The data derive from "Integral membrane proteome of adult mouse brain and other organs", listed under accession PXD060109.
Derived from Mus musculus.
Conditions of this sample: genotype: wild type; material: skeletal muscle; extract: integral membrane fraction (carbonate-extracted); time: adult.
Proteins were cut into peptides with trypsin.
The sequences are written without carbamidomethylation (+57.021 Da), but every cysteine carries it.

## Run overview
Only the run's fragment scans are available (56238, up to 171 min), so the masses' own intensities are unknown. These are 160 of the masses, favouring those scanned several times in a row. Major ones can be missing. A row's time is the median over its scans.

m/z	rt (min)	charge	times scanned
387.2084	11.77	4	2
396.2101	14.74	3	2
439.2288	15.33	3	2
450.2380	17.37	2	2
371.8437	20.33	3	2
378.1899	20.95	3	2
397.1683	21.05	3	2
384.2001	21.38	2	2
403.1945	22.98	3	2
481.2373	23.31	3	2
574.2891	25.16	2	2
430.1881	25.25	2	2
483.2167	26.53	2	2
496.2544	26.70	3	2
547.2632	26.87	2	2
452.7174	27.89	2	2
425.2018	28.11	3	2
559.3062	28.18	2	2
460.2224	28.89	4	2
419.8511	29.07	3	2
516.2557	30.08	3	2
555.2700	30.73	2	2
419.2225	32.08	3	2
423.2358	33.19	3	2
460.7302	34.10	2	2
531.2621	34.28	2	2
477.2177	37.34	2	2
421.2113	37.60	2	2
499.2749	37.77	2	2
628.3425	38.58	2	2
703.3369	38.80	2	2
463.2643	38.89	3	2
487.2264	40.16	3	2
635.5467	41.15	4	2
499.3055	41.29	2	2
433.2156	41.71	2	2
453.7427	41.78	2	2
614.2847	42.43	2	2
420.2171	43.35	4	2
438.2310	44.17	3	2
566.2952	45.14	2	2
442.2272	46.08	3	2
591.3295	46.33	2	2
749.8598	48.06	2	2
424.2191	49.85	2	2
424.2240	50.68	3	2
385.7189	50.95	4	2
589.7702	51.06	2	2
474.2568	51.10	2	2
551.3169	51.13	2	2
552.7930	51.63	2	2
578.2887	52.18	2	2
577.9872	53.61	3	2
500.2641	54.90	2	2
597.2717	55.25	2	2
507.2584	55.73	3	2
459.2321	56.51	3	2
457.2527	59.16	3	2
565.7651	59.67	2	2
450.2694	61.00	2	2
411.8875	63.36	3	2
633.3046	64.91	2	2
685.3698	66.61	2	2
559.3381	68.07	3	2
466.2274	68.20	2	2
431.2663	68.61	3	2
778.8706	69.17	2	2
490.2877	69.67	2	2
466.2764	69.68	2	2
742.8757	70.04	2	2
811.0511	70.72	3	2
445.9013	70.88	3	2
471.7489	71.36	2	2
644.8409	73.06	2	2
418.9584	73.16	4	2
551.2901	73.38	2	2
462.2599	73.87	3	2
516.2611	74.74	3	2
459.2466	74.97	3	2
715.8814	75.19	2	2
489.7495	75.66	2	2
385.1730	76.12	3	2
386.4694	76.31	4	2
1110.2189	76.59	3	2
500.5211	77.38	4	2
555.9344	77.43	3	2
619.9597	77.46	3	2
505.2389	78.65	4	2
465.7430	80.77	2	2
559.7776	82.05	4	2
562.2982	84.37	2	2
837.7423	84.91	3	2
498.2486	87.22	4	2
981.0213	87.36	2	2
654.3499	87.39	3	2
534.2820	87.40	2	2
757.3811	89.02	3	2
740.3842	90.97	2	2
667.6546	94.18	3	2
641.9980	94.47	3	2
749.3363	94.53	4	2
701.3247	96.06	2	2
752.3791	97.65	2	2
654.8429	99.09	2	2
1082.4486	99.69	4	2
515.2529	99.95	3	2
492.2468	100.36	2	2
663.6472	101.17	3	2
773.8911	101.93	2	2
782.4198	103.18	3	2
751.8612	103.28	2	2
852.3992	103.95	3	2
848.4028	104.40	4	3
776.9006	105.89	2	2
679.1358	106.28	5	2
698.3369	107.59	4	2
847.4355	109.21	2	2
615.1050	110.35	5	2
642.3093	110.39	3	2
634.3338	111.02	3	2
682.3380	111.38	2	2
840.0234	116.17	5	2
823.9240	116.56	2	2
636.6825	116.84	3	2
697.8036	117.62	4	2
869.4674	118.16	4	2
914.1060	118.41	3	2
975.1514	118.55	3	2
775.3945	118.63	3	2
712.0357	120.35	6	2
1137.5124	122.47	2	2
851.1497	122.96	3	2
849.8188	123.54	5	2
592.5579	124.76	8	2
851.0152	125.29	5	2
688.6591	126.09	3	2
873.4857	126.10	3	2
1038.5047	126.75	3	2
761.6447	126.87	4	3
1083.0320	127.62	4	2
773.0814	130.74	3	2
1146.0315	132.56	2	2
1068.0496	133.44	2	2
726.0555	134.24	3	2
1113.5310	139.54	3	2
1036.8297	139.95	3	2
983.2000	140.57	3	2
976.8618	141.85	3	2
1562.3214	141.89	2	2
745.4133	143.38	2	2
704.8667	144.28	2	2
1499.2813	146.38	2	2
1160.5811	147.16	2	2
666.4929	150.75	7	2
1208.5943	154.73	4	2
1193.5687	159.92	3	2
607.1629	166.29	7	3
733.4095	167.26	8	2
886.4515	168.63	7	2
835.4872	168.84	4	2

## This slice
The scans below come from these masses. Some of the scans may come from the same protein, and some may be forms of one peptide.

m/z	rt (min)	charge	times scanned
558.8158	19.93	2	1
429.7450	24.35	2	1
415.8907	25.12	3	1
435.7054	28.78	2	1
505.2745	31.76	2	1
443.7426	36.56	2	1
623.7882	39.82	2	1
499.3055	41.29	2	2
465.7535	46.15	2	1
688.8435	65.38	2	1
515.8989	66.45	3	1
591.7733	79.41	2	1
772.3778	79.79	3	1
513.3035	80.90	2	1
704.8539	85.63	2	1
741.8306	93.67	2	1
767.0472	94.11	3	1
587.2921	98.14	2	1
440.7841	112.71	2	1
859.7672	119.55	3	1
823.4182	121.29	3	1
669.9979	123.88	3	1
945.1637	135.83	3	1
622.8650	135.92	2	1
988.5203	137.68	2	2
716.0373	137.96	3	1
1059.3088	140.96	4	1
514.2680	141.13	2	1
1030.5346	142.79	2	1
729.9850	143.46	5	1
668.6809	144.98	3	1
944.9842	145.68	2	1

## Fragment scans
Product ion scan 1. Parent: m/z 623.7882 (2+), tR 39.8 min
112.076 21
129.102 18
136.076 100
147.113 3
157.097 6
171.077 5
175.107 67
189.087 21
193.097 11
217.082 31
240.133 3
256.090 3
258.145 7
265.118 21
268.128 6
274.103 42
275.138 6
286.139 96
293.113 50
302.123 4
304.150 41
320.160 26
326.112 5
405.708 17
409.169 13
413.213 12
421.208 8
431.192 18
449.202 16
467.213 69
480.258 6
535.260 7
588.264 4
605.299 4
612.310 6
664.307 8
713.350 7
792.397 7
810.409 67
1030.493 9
Peaks accounted for: 147.113 -> y1 +K | 413.213 -> y3 +HE | 612.310 -> y5 +AQ | 713.350 -> y6 +T | 810.409 -> y7 +P | 405.708 -> y7^2 | 1030.493 -> y9 +GY | 217.082 -> b2 +SE | 274.103 -> b3 +G | 129.102 -> y1-H2O | 258.145 -> y2-H2O | 792.397 -> y7-H2O | 256.090 -> b3-H2O | 189.087 -> a2 | 535.260 -> int. PTAQH | 664.307 -> int. PTAQHE | 136.076 -> imm(Y)
Sequence: SEGYPTAQHEK (0.99)

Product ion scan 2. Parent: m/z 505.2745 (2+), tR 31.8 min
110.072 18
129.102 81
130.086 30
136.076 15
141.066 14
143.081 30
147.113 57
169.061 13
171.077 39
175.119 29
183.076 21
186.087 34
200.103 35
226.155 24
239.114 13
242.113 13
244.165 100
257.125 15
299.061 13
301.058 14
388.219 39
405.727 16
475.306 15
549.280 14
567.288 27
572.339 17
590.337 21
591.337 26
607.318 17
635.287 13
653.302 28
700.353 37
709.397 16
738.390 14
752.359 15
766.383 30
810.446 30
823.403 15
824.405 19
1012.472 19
Peaks accounted for: 147.113 -> y1 +K | 244.165 -> y2 +P | 572.339 -> y5 +TNI | 709.397 -> y6 +H | 810.446 -> y7 +T | 405.727 -> y7^2 | 200.103 -> b2 +AQ | 653.302 -> b6 | 766.383 -> b7 +I | 129.102 -> y1-H2O | 130.086 -> y1-NH3 | 226.155 -> y2-H2O | 183.076 -> b2-NH3 | 635.287 -> b6-H2O | 738.390 -> a7 | 110.072 -> imm(H)
Sequence: AQTHTNIPK (0.99)

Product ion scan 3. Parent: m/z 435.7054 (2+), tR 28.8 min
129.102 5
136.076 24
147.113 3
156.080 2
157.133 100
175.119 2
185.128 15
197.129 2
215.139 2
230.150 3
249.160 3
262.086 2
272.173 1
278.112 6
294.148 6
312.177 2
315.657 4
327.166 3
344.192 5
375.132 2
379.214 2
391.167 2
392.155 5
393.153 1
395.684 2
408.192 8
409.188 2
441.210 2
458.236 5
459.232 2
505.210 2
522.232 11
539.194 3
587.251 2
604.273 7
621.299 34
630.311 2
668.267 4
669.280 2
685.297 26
Peaks accounted for: -
Sequence: no confident match

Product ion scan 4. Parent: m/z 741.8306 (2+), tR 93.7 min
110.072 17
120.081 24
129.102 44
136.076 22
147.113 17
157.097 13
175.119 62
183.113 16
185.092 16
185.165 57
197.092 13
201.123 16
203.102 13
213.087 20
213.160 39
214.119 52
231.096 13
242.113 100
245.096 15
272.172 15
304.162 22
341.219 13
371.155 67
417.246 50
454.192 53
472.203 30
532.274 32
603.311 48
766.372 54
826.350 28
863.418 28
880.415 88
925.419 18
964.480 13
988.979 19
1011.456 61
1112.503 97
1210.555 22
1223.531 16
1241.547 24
Peaks accounted for: 175.119 -> y1 +R | 304.162 -> y2 +E | 417.246 -> y3 +I | 532.274 -> y4 +D | 603.311 -> y5 +A | 766.372 -> y6 +Y | 880.415 -> y7 +N | 1011.456 -> y8 +M | 1112.503 -> y9 +T | 1241.547 -> y10 +E | 242.113 -> b2 +[+27.9949]-NV | 371.155 -> b3 +E | 472.203 -> b4 +T | 1223.531 -> y10-H2O | 454.192 -> b4-H2O | 214.119 -> a2 | 203.102 -> int. ET-CO | 213.087 -> int. ET-H2O | 231.096 -> int. ET | 136.076 -> imm(Y)
Sequence: [+27.9949]-NVETMNYADIER (0.90)

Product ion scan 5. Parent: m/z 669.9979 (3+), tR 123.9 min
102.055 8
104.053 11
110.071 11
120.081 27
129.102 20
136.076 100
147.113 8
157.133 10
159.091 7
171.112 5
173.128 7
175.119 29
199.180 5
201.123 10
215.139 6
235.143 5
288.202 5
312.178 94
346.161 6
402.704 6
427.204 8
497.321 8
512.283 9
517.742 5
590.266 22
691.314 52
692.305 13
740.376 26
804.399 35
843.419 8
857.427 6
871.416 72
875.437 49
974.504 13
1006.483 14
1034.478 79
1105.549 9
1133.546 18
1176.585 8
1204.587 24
Peaks accounted for: 175.119 -> y1 +R | 312.178 -> y2 +H | 427.204 -> y3 +D | 590.266 -> y4 +Y | 691.314 -> y5 +T | 346.161 -> y5^2 | 804.399 -> y6 +L | 402.704 -> y6^2 | 875.437 -> y7 +A | 974.504 -> y8 +V | 512.283 -> b4 | 740.376 -> b6 +PM | 871.416 -> b7 +M | 1034.478 -> b8 +Y | 517.742 -> b8^2 | 1133.546 -> b9 +V | 1204.587 -> b10 +A | 857.427 -> y7-H2O | 843.419 -> a7 | 1006.483 -> a8 | 1105.549 -> a9 | 1176.585 -> a10 | 171.112 -> int. VA | 215.139 -> int. LT | 102.055 -> imm(E) | 104.053 -> imm(M) | 110.071 -> imm(H) | 136.076 -> imm(Y)
Sequence: [+27.9949]-VEVRPMMYVALTYDHR (0.80) or none of these (0.20)

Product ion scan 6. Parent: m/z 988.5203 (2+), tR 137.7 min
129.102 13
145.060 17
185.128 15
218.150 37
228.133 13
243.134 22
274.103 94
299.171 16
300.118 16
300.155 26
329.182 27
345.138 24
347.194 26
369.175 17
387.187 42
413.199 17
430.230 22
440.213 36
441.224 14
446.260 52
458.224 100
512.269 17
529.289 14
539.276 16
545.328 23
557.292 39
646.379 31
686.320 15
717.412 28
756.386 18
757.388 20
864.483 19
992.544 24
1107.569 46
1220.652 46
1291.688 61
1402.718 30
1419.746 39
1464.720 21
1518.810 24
Peaks accounted for: 218.150 -> y2 +AK | 347.194 -> y3 +E | 446.260 -> y4 +V | 545.328 -> y5 +V | 646.379 -> y6 +T | 717.412 -> y7 +A | 864.483 -> y8 +F | 992.544 -> y9 +Q | 1107.569 -> y10 +D | 1220.652 -> y11 +L | 1291.688 -> y12 +A | 1419.746 -> y13 +Q | 1518.810 -> y14 +V | 145.060 -> b2 +SG | 274.103 -> b3 +E | 387.187 -> b4 +L | 458.224 -> b5 +A | 557.292 -> b6 +V | 756.386 -> b8 +QA | 129.102 -> y1-H2O | 329.182 -> y3-H2O | 1402.718 -> y13-NH3 | 369.175 -> b4-H2O | 440.213 -> b5-H2O | 539.276 -> b6-H2O | 430.230 -> a5 | 185.128 -> int. LA | 228.133 -> int. VQ | 243.134 -> int. EL | 299.171 -> int. AVQ | 300.155 -> int. GEL
Sequence: SGELAVQALDQFATVVEAK (0.99)

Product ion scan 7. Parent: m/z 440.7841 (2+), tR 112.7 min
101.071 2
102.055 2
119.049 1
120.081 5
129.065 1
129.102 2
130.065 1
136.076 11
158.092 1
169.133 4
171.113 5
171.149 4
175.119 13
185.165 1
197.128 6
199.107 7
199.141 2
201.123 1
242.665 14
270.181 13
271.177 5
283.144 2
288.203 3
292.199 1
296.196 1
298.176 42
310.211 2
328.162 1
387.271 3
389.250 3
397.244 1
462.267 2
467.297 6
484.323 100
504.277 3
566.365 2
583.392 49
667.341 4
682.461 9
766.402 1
Peaks accounted for: 175.119 -> y1 +R | 288.203 -> y2 +I | 387.271 -> y3 +V | 484.323 -> y4 +P | 242.665 -> y4^2 | 583.392 -> y5 +V | 292.199 -> y5^2 | 682.461 -> y6 +V | 199.107 -> b2 +[+27.9949]-GL | 298.176 -> b3 +V | 397.244 -> b4 +V | 158.092 -> y1-NH3 | 271.177 -> y2-NH3 | 467.297 -> y4-NH3 | 566.365 -> y5-NH3 | 171.113 -> a2 | 270.181 -> a3 | 169.133 -> int. VP-CO | 197.128 -> int. VP | 296.196 -> int. VVP | 310.211 -> int. PVI
Sequence: [+27.9949]-GLVVPVIR (0.90)

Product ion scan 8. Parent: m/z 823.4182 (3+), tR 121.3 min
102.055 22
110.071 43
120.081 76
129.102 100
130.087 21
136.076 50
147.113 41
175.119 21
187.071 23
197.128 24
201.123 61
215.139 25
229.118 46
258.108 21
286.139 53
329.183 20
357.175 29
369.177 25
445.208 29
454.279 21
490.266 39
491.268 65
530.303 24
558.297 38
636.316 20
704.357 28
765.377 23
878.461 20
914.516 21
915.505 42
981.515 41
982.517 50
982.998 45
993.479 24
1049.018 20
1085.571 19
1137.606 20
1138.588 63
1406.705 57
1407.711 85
Peaks accounted for: -
Sequence: unidentified

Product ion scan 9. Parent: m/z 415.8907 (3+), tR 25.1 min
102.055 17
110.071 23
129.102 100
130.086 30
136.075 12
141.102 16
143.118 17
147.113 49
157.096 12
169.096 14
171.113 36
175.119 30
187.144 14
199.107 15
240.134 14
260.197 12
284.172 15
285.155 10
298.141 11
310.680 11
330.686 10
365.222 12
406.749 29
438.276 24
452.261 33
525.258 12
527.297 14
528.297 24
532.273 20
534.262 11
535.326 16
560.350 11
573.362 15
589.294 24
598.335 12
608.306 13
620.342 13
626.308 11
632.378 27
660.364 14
Peaks accounted for: 147.113 -> y1 +K | 284.172 -> y2 +H | 452.261 -> y4 +PA | 620.342 -> y6 +PA | 310.680 -> y6^2 | 525.258 -> b5 | 626.308 -> b6 +T | 129.102 -> y1-H2O | 130.086 -> y1-NH3 | 608.306 -> b6-H2O | 240.134 -> int. APA | 298.141 -> int. PAE | 102.055 -> imm(E) | 110.071 -> imm(H)
Sequence: [+27.9949]-AKPAETPAPAHK (0.30) or none of these (0.70)

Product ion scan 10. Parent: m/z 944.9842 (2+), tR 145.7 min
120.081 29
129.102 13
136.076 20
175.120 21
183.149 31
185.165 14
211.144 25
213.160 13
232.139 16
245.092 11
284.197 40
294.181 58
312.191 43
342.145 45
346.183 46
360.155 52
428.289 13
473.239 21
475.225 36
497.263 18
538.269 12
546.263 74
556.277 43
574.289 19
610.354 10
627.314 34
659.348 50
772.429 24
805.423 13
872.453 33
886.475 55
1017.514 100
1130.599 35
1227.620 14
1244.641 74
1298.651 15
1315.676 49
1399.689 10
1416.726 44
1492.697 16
Peaks accounted for: 175.120 -> y1 +R | 232.139 -> y2 +G | 346.183 -> y3 +N | 475.225 -> y4 +E | 546.263 -> y5 +A | 659.348 -> y6 +L | 772.429 -> y7 +L | 886.475 -> y8 +N | 1017.514 -> y9 +M | 1130.599 -> y10 +L | 1244.641 -> y11 +N | 1315.676 -> y12 +A | 1416.726 -> y13 +T | 360.155 -> b3 +[+27.9949]-FSP | 473.239 -> b4 +L | 574.289 -> b5 +T | 872.453 -> b8 +ANL | 1227.620 -> y11-NH3 | 1298.651 -> y12-NH3 | 1399.689 -> y13-NH3 | 805.423 -> y15-NH3^2 | 245.092 -> b2-H2O | 342.145 -> b3-H2O | 556.277 -> b5-H2O | 627.314 -> b6-H2O | 183.149 -> int. PL-CO | 211.144 -> int. PL | 294.181 -> int. PLT-H2O | 312.191 -> int. PLT | 610.354 -> int. PLTANL | 120.081 -> imm(F)
Sequence: [+27.9949]-FSPLTANLMNLLAENGR (0.80) or FS[+27.9949]PLTANLMNLLAENGR (0.10)
Localization is not certain.

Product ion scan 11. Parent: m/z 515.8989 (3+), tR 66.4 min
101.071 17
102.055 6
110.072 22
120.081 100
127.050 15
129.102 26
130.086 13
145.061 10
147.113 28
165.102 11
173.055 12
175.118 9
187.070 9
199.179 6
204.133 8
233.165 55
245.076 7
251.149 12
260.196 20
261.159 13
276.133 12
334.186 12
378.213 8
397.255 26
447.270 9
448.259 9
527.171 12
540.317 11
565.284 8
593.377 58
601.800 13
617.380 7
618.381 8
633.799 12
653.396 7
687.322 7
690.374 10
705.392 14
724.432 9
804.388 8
Peaks accounted for: 147.113 -> y1 +K | 204.133 -> y2 +G | 448.259 -> y4 +PF | 705.392 -> y7 +GLS | 565.284 -> y11^2 | 687.322 -> y13^2 +DE | 173.055 -> b2 +GD | 129.102 -> y1-H2O | 130.086 -> y1-NH3 | 145.061 -> a2 | 102.055 -> imm(E) | 110.072 -> imm(H) | 120.081 -> imm(F)
Sequence: GDDEAESHGLSPFGK (0.90)

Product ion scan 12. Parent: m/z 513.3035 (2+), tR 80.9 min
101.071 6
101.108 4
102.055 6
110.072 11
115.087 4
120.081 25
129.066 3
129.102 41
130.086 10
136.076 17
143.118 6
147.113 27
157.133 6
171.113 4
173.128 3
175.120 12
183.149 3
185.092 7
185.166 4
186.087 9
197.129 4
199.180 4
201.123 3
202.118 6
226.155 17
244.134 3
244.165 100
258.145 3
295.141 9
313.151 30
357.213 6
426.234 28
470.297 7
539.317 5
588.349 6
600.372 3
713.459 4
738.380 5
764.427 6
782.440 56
Peaks accounted for: 147.113 -> y1 +K | 244.165 -> y2 +P | 600.372 -> y5 +LKD | 713.459 -> y6 +L | 185.092 -> b2 +[+27.9949]-VG | 313.151 -> b3 +Q | 426.234 -> b4 +L | 539.317 -> b5 +L | 782.440 -> b7 +KD | 129.102 -> y1-H2O | 130.086 -> y1-NH3 | 226.155 -> y2-H2O | 295.141 -> b3-H2O | 764.427 -> b7-H2O | 186.087 -> int. GQ | 357.213 -> int. LKD | 470.297 -> int. LLKD | 101.071 -> imm(Q) | 101.108 -> imm(K)
Sequence: [+27.9949]-VGQLLKDPK (0.90)

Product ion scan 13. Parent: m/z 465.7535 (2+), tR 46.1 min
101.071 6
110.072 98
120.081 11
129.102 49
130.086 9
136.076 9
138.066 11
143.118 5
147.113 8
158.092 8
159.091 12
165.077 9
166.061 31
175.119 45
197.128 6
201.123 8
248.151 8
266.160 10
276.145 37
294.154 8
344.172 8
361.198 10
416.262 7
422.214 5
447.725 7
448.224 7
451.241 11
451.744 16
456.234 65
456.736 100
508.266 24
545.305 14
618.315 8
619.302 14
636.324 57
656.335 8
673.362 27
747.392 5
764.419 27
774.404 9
Peaks accounted for: 175.119 -> y1 +R | 416.262 -> y3 +LQ | 545.305 -> y4 +E | 673.362 -> y5 +Q | 158.092 -> y1-NH3 | 656.335 -> y5-NH3 | 101.071 -> imm(Q)
Sequence: SGIQELQR (0.90)

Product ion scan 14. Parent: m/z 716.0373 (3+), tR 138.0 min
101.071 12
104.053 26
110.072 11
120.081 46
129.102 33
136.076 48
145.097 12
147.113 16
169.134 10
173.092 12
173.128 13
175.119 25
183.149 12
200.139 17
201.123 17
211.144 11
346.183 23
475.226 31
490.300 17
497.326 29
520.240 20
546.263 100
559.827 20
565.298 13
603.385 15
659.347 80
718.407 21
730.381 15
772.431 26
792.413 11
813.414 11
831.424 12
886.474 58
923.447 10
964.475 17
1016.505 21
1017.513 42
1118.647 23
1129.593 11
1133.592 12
Peaks accounted for: 175.119 -> y1 +R | 346.183 -> y3 +NG | 475.226 -> y4 +E | 546.263 -> y5 +A | 659.347 -> y6 +L | 772.431 -> y7 +L | 886.474 -> y8 +N | 1017.513 -> y9 +M | 520.240 -> b4 | 730.381 -> b6 +PL | 831.424 -> b7 +T | 1016.505 -> b9 +AN | 1129.593 -> b10 +L | 565.298 -> b10^2 | 813.414 -> b7-H2O | 792.413 -> b14-NH3^2 | 145.097 -> int. TA-CO | 173.092 -> int. TA | 183.149 -> int. PL-CO | 211.144 -> int. PL | 104.053 -> imm(M) | 120.081 -> imm(F)
Sequence: EKFS[+27.9949]PLTANLMNLLAENGR (0.40) or [+27.9949]-EKFSPLTANLMNLLAENGR (0.35) or none of these (0.25)
Localization is not certain.

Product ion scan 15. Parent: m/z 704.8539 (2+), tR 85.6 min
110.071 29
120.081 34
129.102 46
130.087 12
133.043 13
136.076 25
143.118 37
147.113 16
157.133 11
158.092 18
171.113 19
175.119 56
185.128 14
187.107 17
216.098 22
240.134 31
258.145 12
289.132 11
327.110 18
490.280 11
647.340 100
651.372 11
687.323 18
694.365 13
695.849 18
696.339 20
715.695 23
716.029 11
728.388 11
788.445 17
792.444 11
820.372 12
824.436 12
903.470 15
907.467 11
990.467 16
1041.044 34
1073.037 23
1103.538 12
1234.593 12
Peaks accounted for: 175.119 -> y1 +R | 490.280 -> y4 +AIM | 788.445 -> y7 +QAV | 903.470 -> y8 +D | 647.340 -> y11^2 +SFR | 820.372 -> b7 | 990.467 -> b9 +VA | 1103.538 -> b10 +I | 1234.593 -> b11 +M | 158.092 -> y1-NH3 | 289.132 -> y2-NH3 | 695.849 -> parent-H2O^2 | 696.339 -> parent-NH3^2 | 143.118 -> int. AV-CO | 157.133 -> int. AI-CO | 171.113 -> int. AV | 185.128 -> int. AI | 120.081 -> imm(F)
Sequence: DSFRDQAVAIMR (0.99)

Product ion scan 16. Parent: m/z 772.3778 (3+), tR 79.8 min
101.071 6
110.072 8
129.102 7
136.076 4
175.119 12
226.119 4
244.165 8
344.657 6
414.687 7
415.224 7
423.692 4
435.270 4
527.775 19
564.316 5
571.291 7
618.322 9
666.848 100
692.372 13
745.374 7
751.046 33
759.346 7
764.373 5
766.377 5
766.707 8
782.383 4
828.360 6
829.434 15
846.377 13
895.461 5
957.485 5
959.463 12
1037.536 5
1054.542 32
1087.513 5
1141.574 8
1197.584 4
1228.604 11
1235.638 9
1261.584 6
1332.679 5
Peaks accounted for: 175.119 -> y1 +R | 435.270 -> y3 +LF | 564.316 -> y4 +E | 692.372 -> y5 +Q | 829.434 -> y6 +H | 415.224 -> y6^2 | 957.485 -> y7 +Q | 1054.542 -> y8 +P | 527.775 -> y8^2 | 1141.574 -> y9 +S | 571.291 -> y9^2 | 1228.604 -> y10 +S | 344.657 -> b5^2 | 759.346 -> b6 +A | 846.377 -> b7 +S | 423.692 -> b7^2 | 959.463 -> b8 +L | 1087.513 -> b9 +Q | 1261.584 -> b11 +SS | 782.383 -> b7-CH4SO | 828.360 -> b7-H2O | 414.687 -> b7-H2O^2 | 895.461 -> b8-CH4SO | 1197.584 -> b11-CH4SO | 751.046 -> parent-CH4SO^3 | 766.377 -> parent-H2O^3 | 766.707 -> parent-NH3^3 | 226.119 -> int. PQ | 101.071 -> imm(Q) | 110.072 -> imm(H)
Sequence: [+27.9949]-IRENM[+15.9949]ASLQSSPQHQELFR (0.85) or none of these (0.15)

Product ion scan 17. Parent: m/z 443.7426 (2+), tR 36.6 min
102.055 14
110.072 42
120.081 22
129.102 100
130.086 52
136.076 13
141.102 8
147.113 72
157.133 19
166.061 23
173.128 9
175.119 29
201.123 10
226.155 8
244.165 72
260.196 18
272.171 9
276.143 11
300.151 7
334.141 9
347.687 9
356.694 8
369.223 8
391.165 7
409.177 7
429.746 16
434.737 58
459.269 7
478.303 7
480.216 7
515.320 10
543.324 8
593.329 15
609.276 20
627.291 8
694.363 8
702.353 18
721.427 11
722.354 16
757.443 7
Peaks accounted for: 147.113 -> y1 +K | 260.196 -> y2 +L | 478.303 -> y4 +AF | 593.329 -> y5 +D | 721.427 -> y6 +K | 166.061 -> b1 +[+27.9949]-H | 409.177 -> b3 +KD | 480.216 -> b4 +A | 627.291 -> b5 +F | 129.102 -> y1-H2O | 130.086 -> y1-NH3 | 276.143 -> b2-H2O | 391.165 -> b3-H2O | 609.276 -> b5-H2O | 722.354 -> b6-H2O | 434.737 -> parent-H2O^2 | 334.141 -> int. DAF | 110.072 -> imm(H) | 120.081 -> imm(F)
Sequence: [+27.9949]-HKDAFLK (0.90)

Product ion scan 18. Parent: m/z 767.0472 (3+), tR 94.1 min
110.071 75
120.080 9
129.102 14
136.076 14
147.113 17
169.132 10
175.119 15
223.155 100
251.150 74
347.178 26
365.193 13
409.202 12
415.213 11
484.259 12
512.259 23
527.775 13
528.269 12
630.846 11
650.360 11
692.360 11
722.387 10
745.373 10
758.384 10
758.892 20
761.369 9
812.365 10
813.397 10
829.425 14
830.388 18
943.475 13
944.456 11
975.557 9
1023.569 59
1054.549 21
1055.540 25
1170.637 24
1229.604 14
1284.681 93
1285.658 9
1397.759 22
Peaks accounted for: 175.119 -> y1 +R | 692.360 -> y5 | 829.425 -> y6 +H | 415.213 -> y6^2 | 1054.549 -> y8 +PQ | 527.775 -> y8^2 | 830.388 -> b7 | 943.475 -> b8 +L | 812.365 -> b7-H2O | 761.369 -> parent-NH3^3 | 110.071 -> imm(H) | 120.080 -> imm(F)
Sequence: IRENMAS[+27.9949]LQSSPQHQELFR (0.15) or [+27.9949]-IRENMASLQSSPQHQELFR (0.10) or none of these (0.75)
Localization is not certain.

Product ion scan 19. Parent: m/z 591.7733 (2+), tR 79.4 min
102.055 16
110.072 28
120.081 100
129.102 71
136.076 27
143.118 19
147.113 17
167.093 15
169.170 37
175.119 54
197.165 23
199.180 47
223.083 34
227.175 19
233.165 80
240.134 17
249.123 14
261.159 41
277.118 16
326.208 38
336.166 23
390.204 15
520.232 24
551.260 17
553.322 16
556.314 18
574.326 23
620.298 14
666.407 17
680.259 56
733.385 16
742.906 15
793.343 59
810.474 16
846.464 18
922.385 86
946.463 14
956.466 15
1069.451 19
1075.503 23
Peaks accounted for: 175.119 -> y1 +R | 520.232 -> y4 +CAN | 680.259 -> y5 +C | 793.343 -> y6 +L | 922.385 -> y7 +E | 1069.451 -> y8 +F | 261.159 -> b2 +LF | 390.204 -> b3 +E | 233.165 -> a2 | 249.123 -> int. FE-CO | 277.118 -> int. FE | 102.055 -> imm(E) | 120.081 -> imm(F)
Sequence: LFELCCANR (0.99)

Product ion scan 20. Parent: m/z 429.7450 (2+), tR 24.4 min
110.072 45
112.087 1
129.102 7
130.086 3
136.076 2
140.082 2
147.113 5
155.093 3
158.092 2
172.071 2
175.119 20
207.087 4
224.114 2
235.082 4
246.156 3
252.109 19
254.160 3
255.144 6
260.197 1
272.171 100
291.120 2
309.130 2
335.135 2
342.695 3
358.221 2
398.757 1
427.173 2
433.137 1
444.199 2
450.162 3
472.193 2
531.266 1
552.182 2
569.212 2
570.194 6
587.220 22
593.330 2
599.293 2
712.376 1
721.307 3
Relative to scan 17, this peptide measures about 28.00 Da lighter. The peaks in common include that scan's y1, y2 and y5. Shifted by that mass: scan 17's b5 to 599.293.
Peaks accounted for: 147.113 -> y1 +K | 260.197 -> y2 +L | 593.330 -> y5 +DAF | 599.293 -> b5 | 712.376 -> b6 +L | 129.102 -> y1-H2O | 130.086 -> y1-NH3 | 110.072 -> imm(H)
Sequence: HKDAFLK (0.90)

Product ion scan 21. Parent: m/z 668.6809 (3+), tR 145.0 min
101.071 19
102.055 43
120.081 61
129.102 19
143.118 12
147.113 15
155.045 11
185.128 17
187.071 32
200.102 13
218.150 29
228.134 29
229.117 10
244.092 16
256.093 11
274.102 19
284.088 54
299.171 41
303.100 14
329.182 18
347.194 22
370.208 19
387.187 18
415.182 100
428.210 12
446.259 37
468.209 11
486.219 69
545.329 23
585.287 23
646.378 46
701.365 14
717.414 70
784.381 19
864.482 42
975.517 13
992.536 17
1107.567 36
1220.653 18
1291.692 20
Peaks accounted for: 147.113 -> y1 +K | 218.150 -> y2 +A | 347.194 -> y3 +E | 446.259 -> y4 +V | 545.329 -> y5 +V | 646.378 -> y6 +T | 717.414 -> y7 +A | 864.482 -> y8 +F | 992.536 -> y9 +Q | 1107.567 -> y10 +D | 1220.653 -> y11 +L | 1291.692 -> y12 +A | 415.182 -> b4 | 486.219 -> b5 +A | 585.287 -> b6 +V | 784.381 -> b8 +QA | 129.102 -> y1-H2O | 329.182 -> y3-H2O | 975.517 -> y9-NH3 | 701.365 -> y13-H2O^2 | 155.045 -> b2-H2O | 284.088 -> b3-H2O | 468.209 -> b5-H2O | 274.102 -> a3 | 387.187 -> a4 | 185.128 -> int. LA | 187.071 -> int. GE | 200.102 -> int. QA | 228.134 -> int. VQ | 229.117 -> int. LD | 244.092 -> int. DQ | 299.171 -> int. AVQ | 370.208 -> int. AVQA | 101.071 -> imm(Q) | 102.055 -> imm(E) | 120.081 -> imm(F)
Sequence: [+27.9949]-SGELAVQALDQFATVVEAK (0.20) or S[+27.9949]GELAVQALDQFATVVEAK (0.15) or none of these (0.65)
Localization is not certain.

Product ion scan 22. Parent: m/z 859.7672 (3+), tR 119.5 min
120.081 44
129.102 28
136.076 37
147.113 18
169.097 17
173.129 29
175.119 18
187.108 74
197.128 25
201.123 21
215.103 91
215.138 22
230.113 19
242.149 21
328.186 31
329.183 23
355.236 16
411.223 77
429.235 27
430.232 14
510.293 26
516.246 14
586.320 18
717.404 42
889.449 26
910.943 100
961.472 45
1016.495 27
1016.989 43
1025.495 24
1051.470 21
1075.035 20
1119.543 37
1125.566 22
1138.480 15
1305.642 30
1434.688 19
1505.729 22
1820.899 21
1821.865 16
Peaks accounted for: 147.113 -> y1 +K | 717.404 -> y5 | 889.449 -> y7 +GD | 1119.543 -> y9 +TE | 1305.642 -> y11 +SV | 1434.688 -> y12 +E | 1505.729 -> y13 +A | 1820.899 -> y16 +PAF | 910.943 -> y16^2 | 961.472 -> y17^2 +T | 1025.495 -> y18^2 +Q | 1075.035 -> y19^2 +V | 1125.566 -> y20^2 +T | 215.103 -> b2 +DV | 328.186 -> b3 +I | 429.235 -> b4 +T | 129.102 -> y1-H2O | 1016.495 -> y18-H2O^2 | 1016.989 -> y18-NH3^2 | 411.223 -> b4-H2O | 510.293 -> b5-H2O | 187.108 -> a2 | 169.097 -> int. PA | 173.129 -> int. TV-CO | 197.128 -> int. IT-H2O | 201.123 -> int. TV | 215.138 -> int. IT | 230.113 -> int. QT | 329.183 -> int. TVQ | 430.232 -> int. TVQT | 516.246 -> int. PAFAE | 120.081 -> imm(F)
Sequence: DVITVQTPAFAESVTEGDVRWEK (0.99)

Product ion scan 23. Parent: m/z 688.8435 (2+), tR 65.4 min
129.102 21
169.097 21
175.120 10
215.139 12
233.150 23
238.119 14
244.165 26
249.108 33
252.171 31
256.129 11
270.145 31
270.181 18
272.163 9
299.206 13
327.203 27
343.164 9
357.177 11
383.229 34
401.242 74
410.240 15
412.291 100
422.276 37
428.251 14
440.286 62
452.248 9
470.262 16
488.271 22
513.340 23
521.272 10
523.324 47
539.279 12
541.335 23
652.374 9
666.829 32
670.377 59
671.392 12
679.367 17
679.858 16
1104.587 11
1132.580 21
Peaks accounted for: -
Sequence: no reliable match

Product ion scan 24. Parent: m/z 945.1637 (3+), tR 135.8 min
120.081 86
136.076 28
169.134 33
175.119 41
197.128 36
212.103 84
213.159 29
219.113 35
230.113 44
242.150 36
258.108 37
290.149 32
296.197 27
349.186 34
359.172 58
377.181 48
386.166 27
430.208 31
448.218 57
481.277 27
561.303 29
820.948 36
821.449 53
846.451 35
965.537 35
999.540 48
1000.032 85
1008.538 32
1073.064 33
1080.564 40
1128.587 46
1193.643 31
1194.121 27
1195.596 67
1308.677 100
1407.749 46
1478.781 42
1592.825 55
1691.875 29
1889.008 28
Peaks accounted for: 175.119 -> y1 +R | 965.537 -> y8 | 1080.564 -> y9 +D | 1195.596 -> y10 +D | 1308.677 -> y11 +I | 1407.749 -> y12 +V | 1478.781 -> y13 +A | 1592.825 -> y14 +N | 846.451 -> y15^2 +V | 1008.538 -> y18^2 +QPV | 1073.064 -> y19^2 +E | 1193.643 -> y21^2 +LQ | 230.113 -> b3 +ASA | 377.181 -> b4 +F | 448.218 -> b5 +A | 561.303 -> b6 +L | 999.540 -> y18-H2O^2 | 1000.032 -> y18-NH3^2 | 1128.587 -> y20-NH3^2 | 212.103 -> b3-H2O | 359.172 -> b4-H2O | 430.208 -> b5-H2O | 349.186 -> a4 | 169.134 -> int. PV-CO | 197.128 -> int. PV | 213.159 -> int. VI | 219.113 -> int. AF | 242.150 -> int. LQ | 258.108 -> int. QE | 290.149 -> int. AFA | 296.197 -> int. PVV | 386.166 -> int. QEQ | 481.277 -> int. PVVNA | 120.081 -> imm(F) | 136.076 -> imm(Y)
Sequence: ASAFALQEQPVVNAVIDDATKEVVYR (0.99)

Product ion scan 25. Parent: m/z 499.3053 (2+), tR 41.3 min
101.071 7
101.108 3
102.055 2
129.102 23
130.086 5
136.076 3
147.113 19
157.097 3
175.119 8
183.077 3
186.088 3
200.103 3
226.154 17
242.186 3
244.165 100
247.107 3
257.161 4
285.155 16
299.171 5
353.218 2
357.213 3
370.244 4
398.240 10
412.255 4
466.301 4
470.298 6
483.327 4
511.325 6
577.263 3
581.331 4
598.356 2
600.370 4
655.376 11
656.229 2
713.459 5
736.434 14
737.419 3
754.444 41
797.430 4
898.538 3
Against scan 12, this peptide measures about 28.00 Da lighter. Shared peaks include scan 12's y1, y2, y5 and y6. Shifted by that mass: that scan's b2 to 157.097, b3 to 285.155, b4 to 398.240, b5 to 511.325, b7 to 754.444.
Peaks accounted for: 147.113 -> y1 +K | 244.165 -> y2 +P | 600.370 -> y5 +LKD | 713.459 -> y6 +L | 898.538 -> y8 +GQ | 157.097 -> b2 +VG | 285.155 -> b3 +Q | 398.240 -> b4 +L | 511.325 -> b5 +L | 754.444 -> b7 +KD | 130.086 -> y1-NH3 | 226.154 -> y2-H2O | 412.255 -> y7-H2O^2 | 736.434 -> b7-H2O | 737.419 -> b7-NH3 | 129.102 -> a2 | 257.161 -> a3 | 370.244 -> a4 | 483.327 -> a5 | 186.088 -> int. GQ | 242.186 -> int. LK | 299.171 -> int. GQL | 357.213 -> int. LKD | 470.298 -> int. LLKD | 101.071 -> imm(Q) | 101.108 -> imm(K)
Sequence: VGQLLKDPK (0.99)

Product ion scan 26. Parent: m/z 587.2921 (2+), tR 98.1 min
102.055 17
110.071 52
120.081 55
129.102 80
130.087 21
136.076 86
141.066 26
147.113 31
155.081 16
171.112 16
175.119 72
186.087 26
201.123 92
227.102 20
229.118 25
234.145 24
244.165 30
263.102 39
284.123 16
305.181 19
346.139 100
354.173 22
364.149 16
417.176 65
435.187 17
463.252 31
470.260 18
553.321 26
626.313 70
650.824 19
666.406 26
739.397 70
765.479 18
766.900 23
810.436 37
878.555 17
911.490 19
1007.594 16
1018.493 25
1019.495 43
Peaks accounted for: 147.113 -> y1 +K | 234.145 -> y2 +S | 305.181 -> y3 +A | 463.252 -> y5 +SA | 626.313 -> y6 +Y | 739.397 -> y7 +L | 810.436 -> y8 +A | 911.490 -> y9 +T | 263.102 -> b2 +[+27.9949]-YA | 364.149 -> b3 +T | 435.187 -> b4 +A | 129.102 -> y1-H2O | 130.087 -> y1-NH3 | 346.139 -> b3-H2O | 417.176 -> b4-H2O | 136.076 -> imm(Y)
Sequence: [+27.9949]-YATALYSAASK (0.90)

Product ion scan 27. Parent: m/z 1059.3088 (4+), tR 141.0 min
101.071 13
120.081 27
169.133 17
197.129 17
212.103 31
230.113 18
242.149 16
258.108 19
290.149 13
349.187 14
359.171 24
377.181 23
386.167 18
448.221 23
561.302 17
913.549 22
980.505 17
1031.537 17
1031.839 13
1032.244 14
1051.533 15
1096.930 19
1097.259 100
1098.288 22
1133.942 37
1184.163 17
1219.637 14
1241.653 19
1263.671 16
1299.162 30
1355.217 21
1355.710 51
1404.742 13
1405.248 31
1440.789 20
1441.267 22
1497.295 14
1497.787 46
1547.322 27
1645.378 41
Compared with scan 24, this peptide measures about 1400.74 Da heavier. The peaks in common include scan 24's b3, b4, b5 and b6.
Peaks accounted for: 913.549 -> y9 | 1355.217 -> y24^2 | 1404.742 -> y25^2 +V | 1497.295 -> y27^2 +NA | 1031.537 -> y28^3 +V | 1096.930 -> y30^3 +PV | 230.113 -> b3 +ASA | 377.181 -> b4 +F | 448.221 -> b5 +A | 561.302 -> b6 +L | 1241.653 -> b12 | 1355.710 -> b13 +N | 1031.839 -> b28^3 | 212.103 -> b3-H2O | 359.171 -> b4-H2O | 349.187 -> a4 | 242.149 -> int. AVA | 290.149 -> int. AFA | 386.167 -> int. QEQ | 101.071 -> imm(Q) | 120.081 -> imm(F) | 1405.248 -> y25^2 isotope | 1497.787 -> y27^2 isotope
Sequence: ASAFALQEQPVVNAVIDDATKEVVYRDYIDISVAVATPR (0.90)

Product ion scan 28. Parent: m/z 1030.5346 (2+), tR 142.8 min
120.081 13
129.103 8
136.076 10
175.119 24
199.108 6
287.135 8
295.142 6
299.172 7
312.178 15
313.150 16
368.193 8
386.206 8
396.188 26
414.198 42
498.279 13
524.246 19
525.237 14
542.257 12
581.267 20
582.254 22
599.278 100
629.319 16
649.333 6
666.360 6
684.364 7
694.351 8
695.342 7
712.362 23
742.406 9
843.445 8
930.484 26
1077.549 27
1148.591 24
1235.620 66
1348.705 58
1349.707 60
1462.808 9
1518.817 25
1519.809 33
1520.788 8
Peaks accounted for: 175.119 -> y1 +R | 312.178 -> y2 +H | 498.279 -> y4 +SV | 629.319 -> y5 +M | 742.406 -> y6 +I | 843.445 -> y7 +T | 930.484 -> y8 +S | 1077.549 -> y9 +F | 1148.591 -> y10 +A | 1235.620 -> y11 +S | 1348.705 -> y12 +I | 1518.817 -> y14 +GI | 199.108 -> b2 +[+27.9949]-LG | 313.150 -> b3 +N | 414.198 -> b4 +T | 542.257 -> b5 +Q | 599.278 -> b6 +G | 712.362 -> b7 +I | 295.142 -> b3-H2O | 396.188 -> b4-H2O | 524.246 -> b5-H2O | 581.267 -> b6-H2O | 582.254 -> b6-NH3 | 694.351 -> b7-H2O | 695.342 -> b7-NH3 | 386.206 -> a4 | 684.364 -> a7 | 287.135 -> int. TQG | 299.172 -> int. QGI | 120.081 -> imm(F) | 1349.707 -> y12 isotope | 1519.809 -> y14 isotope
Sequence: [+27.9949]-LGNTQGIISAFSTIMSVHR (0.85) or none of these (0.15)

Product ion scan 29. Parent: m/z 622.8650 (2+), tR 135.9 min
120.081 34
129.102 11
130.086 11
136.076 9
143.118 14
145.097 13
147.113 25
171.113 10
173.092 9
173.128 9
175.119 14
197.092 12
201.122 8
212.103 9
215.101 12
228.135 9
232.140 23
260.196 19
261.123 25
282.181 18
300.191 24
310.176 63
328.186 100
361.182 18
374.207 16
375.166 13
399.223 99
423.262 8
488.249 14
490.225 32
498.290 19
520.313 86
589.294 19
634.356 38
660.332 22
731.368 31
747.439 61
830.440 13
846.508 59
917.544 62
Peaks accounted for: 147.113 -> y1 +K | 260.196 -> y2 +I | 423.262 -> y3 +Y | 520.313 -> y4 +P | 634.356 -> y5 +N | 747.439 -> y6 +L | 846.508 -> y7 +V | 917.544 -> y8 +A | 215.101 -> b2 +[+27.9949]-VS | 328.186 -> b3 +L | 399.223 -> b4 +A | 498.290 -> b5 +V | 129.102 -> y1-H2O | 130.086 -> y1-NH3 | 197.092 -> b2-H2O | 310.176 -> b3-H2O | 300.191 -> a3 | 143.118 -> int. AV-CO | 171.113 -> int. AV | 173.128 -> int. SL-CO | 201.122 -> int. SL | 212.103 -> int. NP | 228.135 -> int. LN | 261.123 -> int. PY | 374.207 -> int. PYI | 375.166 -> int. NPY | 488.249 -> int. LNPY | 136.076 -> imm(Y)
Sequence: [+27.9949]-VSLAVLNPYIK (0.90)

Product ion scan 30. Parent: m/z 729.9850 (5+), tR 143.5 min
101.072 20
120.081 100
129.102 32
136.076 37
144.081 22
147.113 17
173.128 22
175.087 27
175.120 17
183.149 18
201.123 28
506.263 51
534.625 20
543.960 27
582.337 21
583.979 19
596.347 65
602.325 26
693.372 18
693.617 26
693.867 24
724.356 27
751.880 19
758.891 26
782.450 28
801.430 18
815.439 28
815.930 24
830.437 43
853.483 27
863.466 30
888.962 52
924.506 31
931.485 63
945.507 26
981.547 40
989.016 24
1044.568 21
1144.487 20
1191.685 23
Peaks accounted for: 147.113 -> y1 +K | 582.337 -> y5 | 782.450 -> y7 +SL | 853.483 -> y8 +A | 981.547 -> y10 +GA | 1191.685 -> y12 +PL | 596.347 -> y12^2 | 724.356 -> b6 | 758.891 -> b13^2 | 506.263 -> b13^3 | 815.439 -> b14^2 +L | 543.960 -> b14^3 | 888.962 -> b15^2 +F | 945.507 -> b16^2 +L | 989.016 -> b17^2 +S | 129.102 -> y1-H2O | 173.128 -> int. LS-CO | 201.123 -> int. LS | 101.072 -> imm(Q) | 120.081 -> imm(F)
Sequence: [-17.0265]-QVIREDLGKEIHDLFLSFDDTPLGAASLAQVHK (0.90)

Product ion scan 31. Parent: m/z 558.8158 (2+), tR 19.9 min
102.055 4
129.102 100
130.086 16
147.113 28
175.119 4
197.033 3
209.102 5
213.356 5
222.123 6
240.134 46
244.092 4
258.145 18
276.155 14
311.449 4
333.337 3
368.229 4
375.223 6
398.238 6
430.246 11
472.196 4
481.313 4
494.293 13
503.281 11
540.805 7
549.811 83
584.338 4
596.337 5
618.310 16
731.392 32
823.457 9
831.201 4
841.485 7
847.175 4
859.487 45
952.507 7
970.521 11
Peaks accounted for: 147.113 -> y1 +K | 276.155 -> y2 +E | 375.223 -> y3 +V | 503.281 -> y4 +Q | 618.310 -> y5 +D | 731.392 -> y6 +L | 859.487 -> y7 +K | 430.246 -> y7^2 | 494.293 -> y8^2 +K | 258.145 -> b2 +EK | 841.485 -> b7 | 970.521 -> b8 +E | 129.102 -> y1-H2O | 130.086 -> y1-NH3 | 240.134 -> b2-H2O | 368.229 -> b3-H2O | 481.313 -> b4-H2O | 596.337 -> b5-H2O | 823.457 -> b7-H2O | 952.507 -> b8-H2O | 102.055 -> a1 | 549.811 -> parent-H2O^2 | 244.092 -> int. DQ
Sequence: EKKLDQVEK (0.99)

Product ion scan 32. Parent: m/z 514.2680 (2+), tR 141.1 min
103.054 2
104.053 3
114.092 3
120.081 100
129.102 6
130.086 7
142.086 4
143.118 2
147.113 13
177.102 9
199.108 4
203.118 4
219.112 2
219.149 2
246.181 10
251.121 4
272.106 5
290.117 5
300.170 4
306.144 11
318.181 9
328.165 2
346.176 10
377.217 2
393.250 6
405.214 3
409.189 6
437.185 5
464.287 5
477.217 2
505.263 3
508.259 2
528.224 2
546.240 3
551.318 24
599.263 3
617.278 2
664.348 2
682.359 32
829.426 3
Peaks accounted for: 147.113 -> y1 +K | 246.181 -> y2 +V | 393.250 -> y3 +F | 464.287 -> y4 +A | 551.318 -> y5 +S | 682.359 -> y6 +M | 829.426 -> y7 +F | 142.086 -> b1 +[+27.9949]-L | 199.108 -> b2 +G | 346.176 -> b3 +F | 477.217 -> b4 +M | 129.102 -> y1-H2O | 130.086 -> y1-NH3 | 664.348 -> y6-H2O | 328.165 -> b3-H2O | 546.240 -> b5-H2O | 617.278 -> b6-H2O | 114.092 -> a1 | 318.181 -> a3 | 505.263 -> parent-H2O^2 | 219.112 -> int. AF | 272.106 -> int. MSA-H2O | 290.117 -> int. MSA | 306.144 -> int. SAF | 405.214 -> int. SAFV | 437.185 -> int. FMSA | 104.053 -> imm(M) | 120.081 -> imm(F)
Sequence: [+27.9949]-LGFMSAFVK (0.85) or none of these (0.15)

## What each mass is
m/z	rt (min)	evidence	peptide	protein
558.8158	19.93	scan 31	EKKLDQVEK	Atp5po
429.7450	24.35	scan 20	HKDAFLK	Dlst
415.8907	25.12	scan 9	[+27.9949]-AKPAETPAPAHK (only a guess)	Dlst, if the peptide is right
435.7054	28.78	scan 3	unlabelled	-
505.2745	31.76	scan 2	AQTHTNIPK	Dpep1
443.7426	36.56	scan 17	[+27.9949]-HKDAFLK	Dlst
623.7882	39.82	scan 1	SEGYPTAQHEK	Acadvl
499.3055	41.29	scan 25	VGQLLKDPK	Atp5po
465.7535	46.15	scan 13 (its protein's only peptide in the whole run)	SGIQELQR	Mlf1 (rests on one peptide)
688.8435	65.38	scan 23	unlabelled	-
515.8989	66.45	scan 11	GDDEAESHGLSPFGK	Dpep1
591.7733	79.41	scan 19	LFELCCANR	Adck1
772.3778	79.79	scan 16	[+27.9949]-IRENM[+15.9949]ASLQSSPQHQELFR	Acadvl
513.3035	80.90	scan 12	[+27.9949]-VGQLLKDPK	Atp5po
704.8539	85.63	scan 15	DSFRDQAVAIMR	Dpep1
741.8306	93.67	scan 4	[+27.9949]-NVETMNYADIER	Dlst
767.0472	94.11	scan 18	IRENMAS[+27.9949]LQSSPQHQELFR (only a guess)	Acadvl, if the peptide is right
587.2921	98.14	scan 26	[+27.9949]-YATALYSAASK	Atp5po
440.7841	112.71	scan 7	[+27.9949]-GLVVPVIR	Dlst
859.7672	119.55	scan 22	DVITVQTPAFAESVTEGDVRWEK	Dlst
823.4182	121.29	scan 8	unlabelled	-
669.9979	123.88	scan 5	[+27.9949]-VEVRPMMYVALTYDHR (uncertain)	Dlst, if the peptide is right
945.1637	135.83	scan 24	ASAFALQEQPVVNAVIDDATKEVVYR	Dlst
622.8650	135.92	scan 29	[+27.9949]-VSLAVLNPYIK	Atp5po
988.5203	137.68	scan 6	SGELAVQALDQFATVVEAK	Acadvl
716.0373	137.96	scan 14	EKFS[+27.9949]PLTANLMNLLAENGR (only a guess)	Atp5po, if the peptide is right
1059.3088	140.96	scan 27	ASAFALQEQPVVNAVIDDATKEVVYRDYIDISVAVATPR	Dlst
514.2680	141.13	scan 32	[+27.9949]-LGFMSAFVK	Dlst
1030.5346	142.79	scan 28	[+27.9949]-LGNTQGIISAFSTIMSVHR	Atp5po
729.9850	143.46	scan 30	[-17.0265]-QVIREDLGKEIHDLFLSFDDTPLGAASLAQVHK	Adck1
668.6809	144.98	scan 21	[+27.9949]-SGELAVQALDQFATVVEAK (only a guess)	Acadvl, if the peptide is right
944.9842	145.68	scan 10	[+27.9949]-FSPLTANLMNLLAENGR (site uncertain)	Atp5po

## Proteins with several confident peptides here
- Scans 1, 6 and 16: 3 peptides of Very long-chain specific acyl-CoA dehydrogenase, mitochondrial (Acadvl, P50544). These scans cover residues 533-551, 591-601 and 615-633 of its 656 residues. Scans 18 and 21 may belong here too.
- Scans 2, 11 and 15: 3 peptides of Dipeptidase 1 (Dpep1, P31428). These scans cover residues 17-28, 62-70 and 183-197 of its 410 residues.
- Scans 4, 7, 17, 20, 22, 24, 27 and 32: 7 peptides of Dihydrolipoyllysine-residue succinyltransferase component of 2-oxoglutarate dehydrogenase complex, mitochondrial (Dlst, Q9D2G2). These scans cover residues 70-92, 267-273 and 279-346 of its 454 residues. Scans 5 and 9 may belong here too.
- Scans 10, 12, 25, 26, 28, 29 and 31: 6 peptides of ATP synthase peripheral stalk subunit OSCP, mitochondrial (Atp5po, Q9DB20). These scans cover residues 41-60, 65-84 and 101-136 of its 213 residues. Scan 14 may belong here too.
- Scans 19 and 30: 2 peptides of AarF domain-containing protein kinase 1 (Adck1, Q9D0L4). These scans cover residues 82-90 and 132-164 of its 525 residues.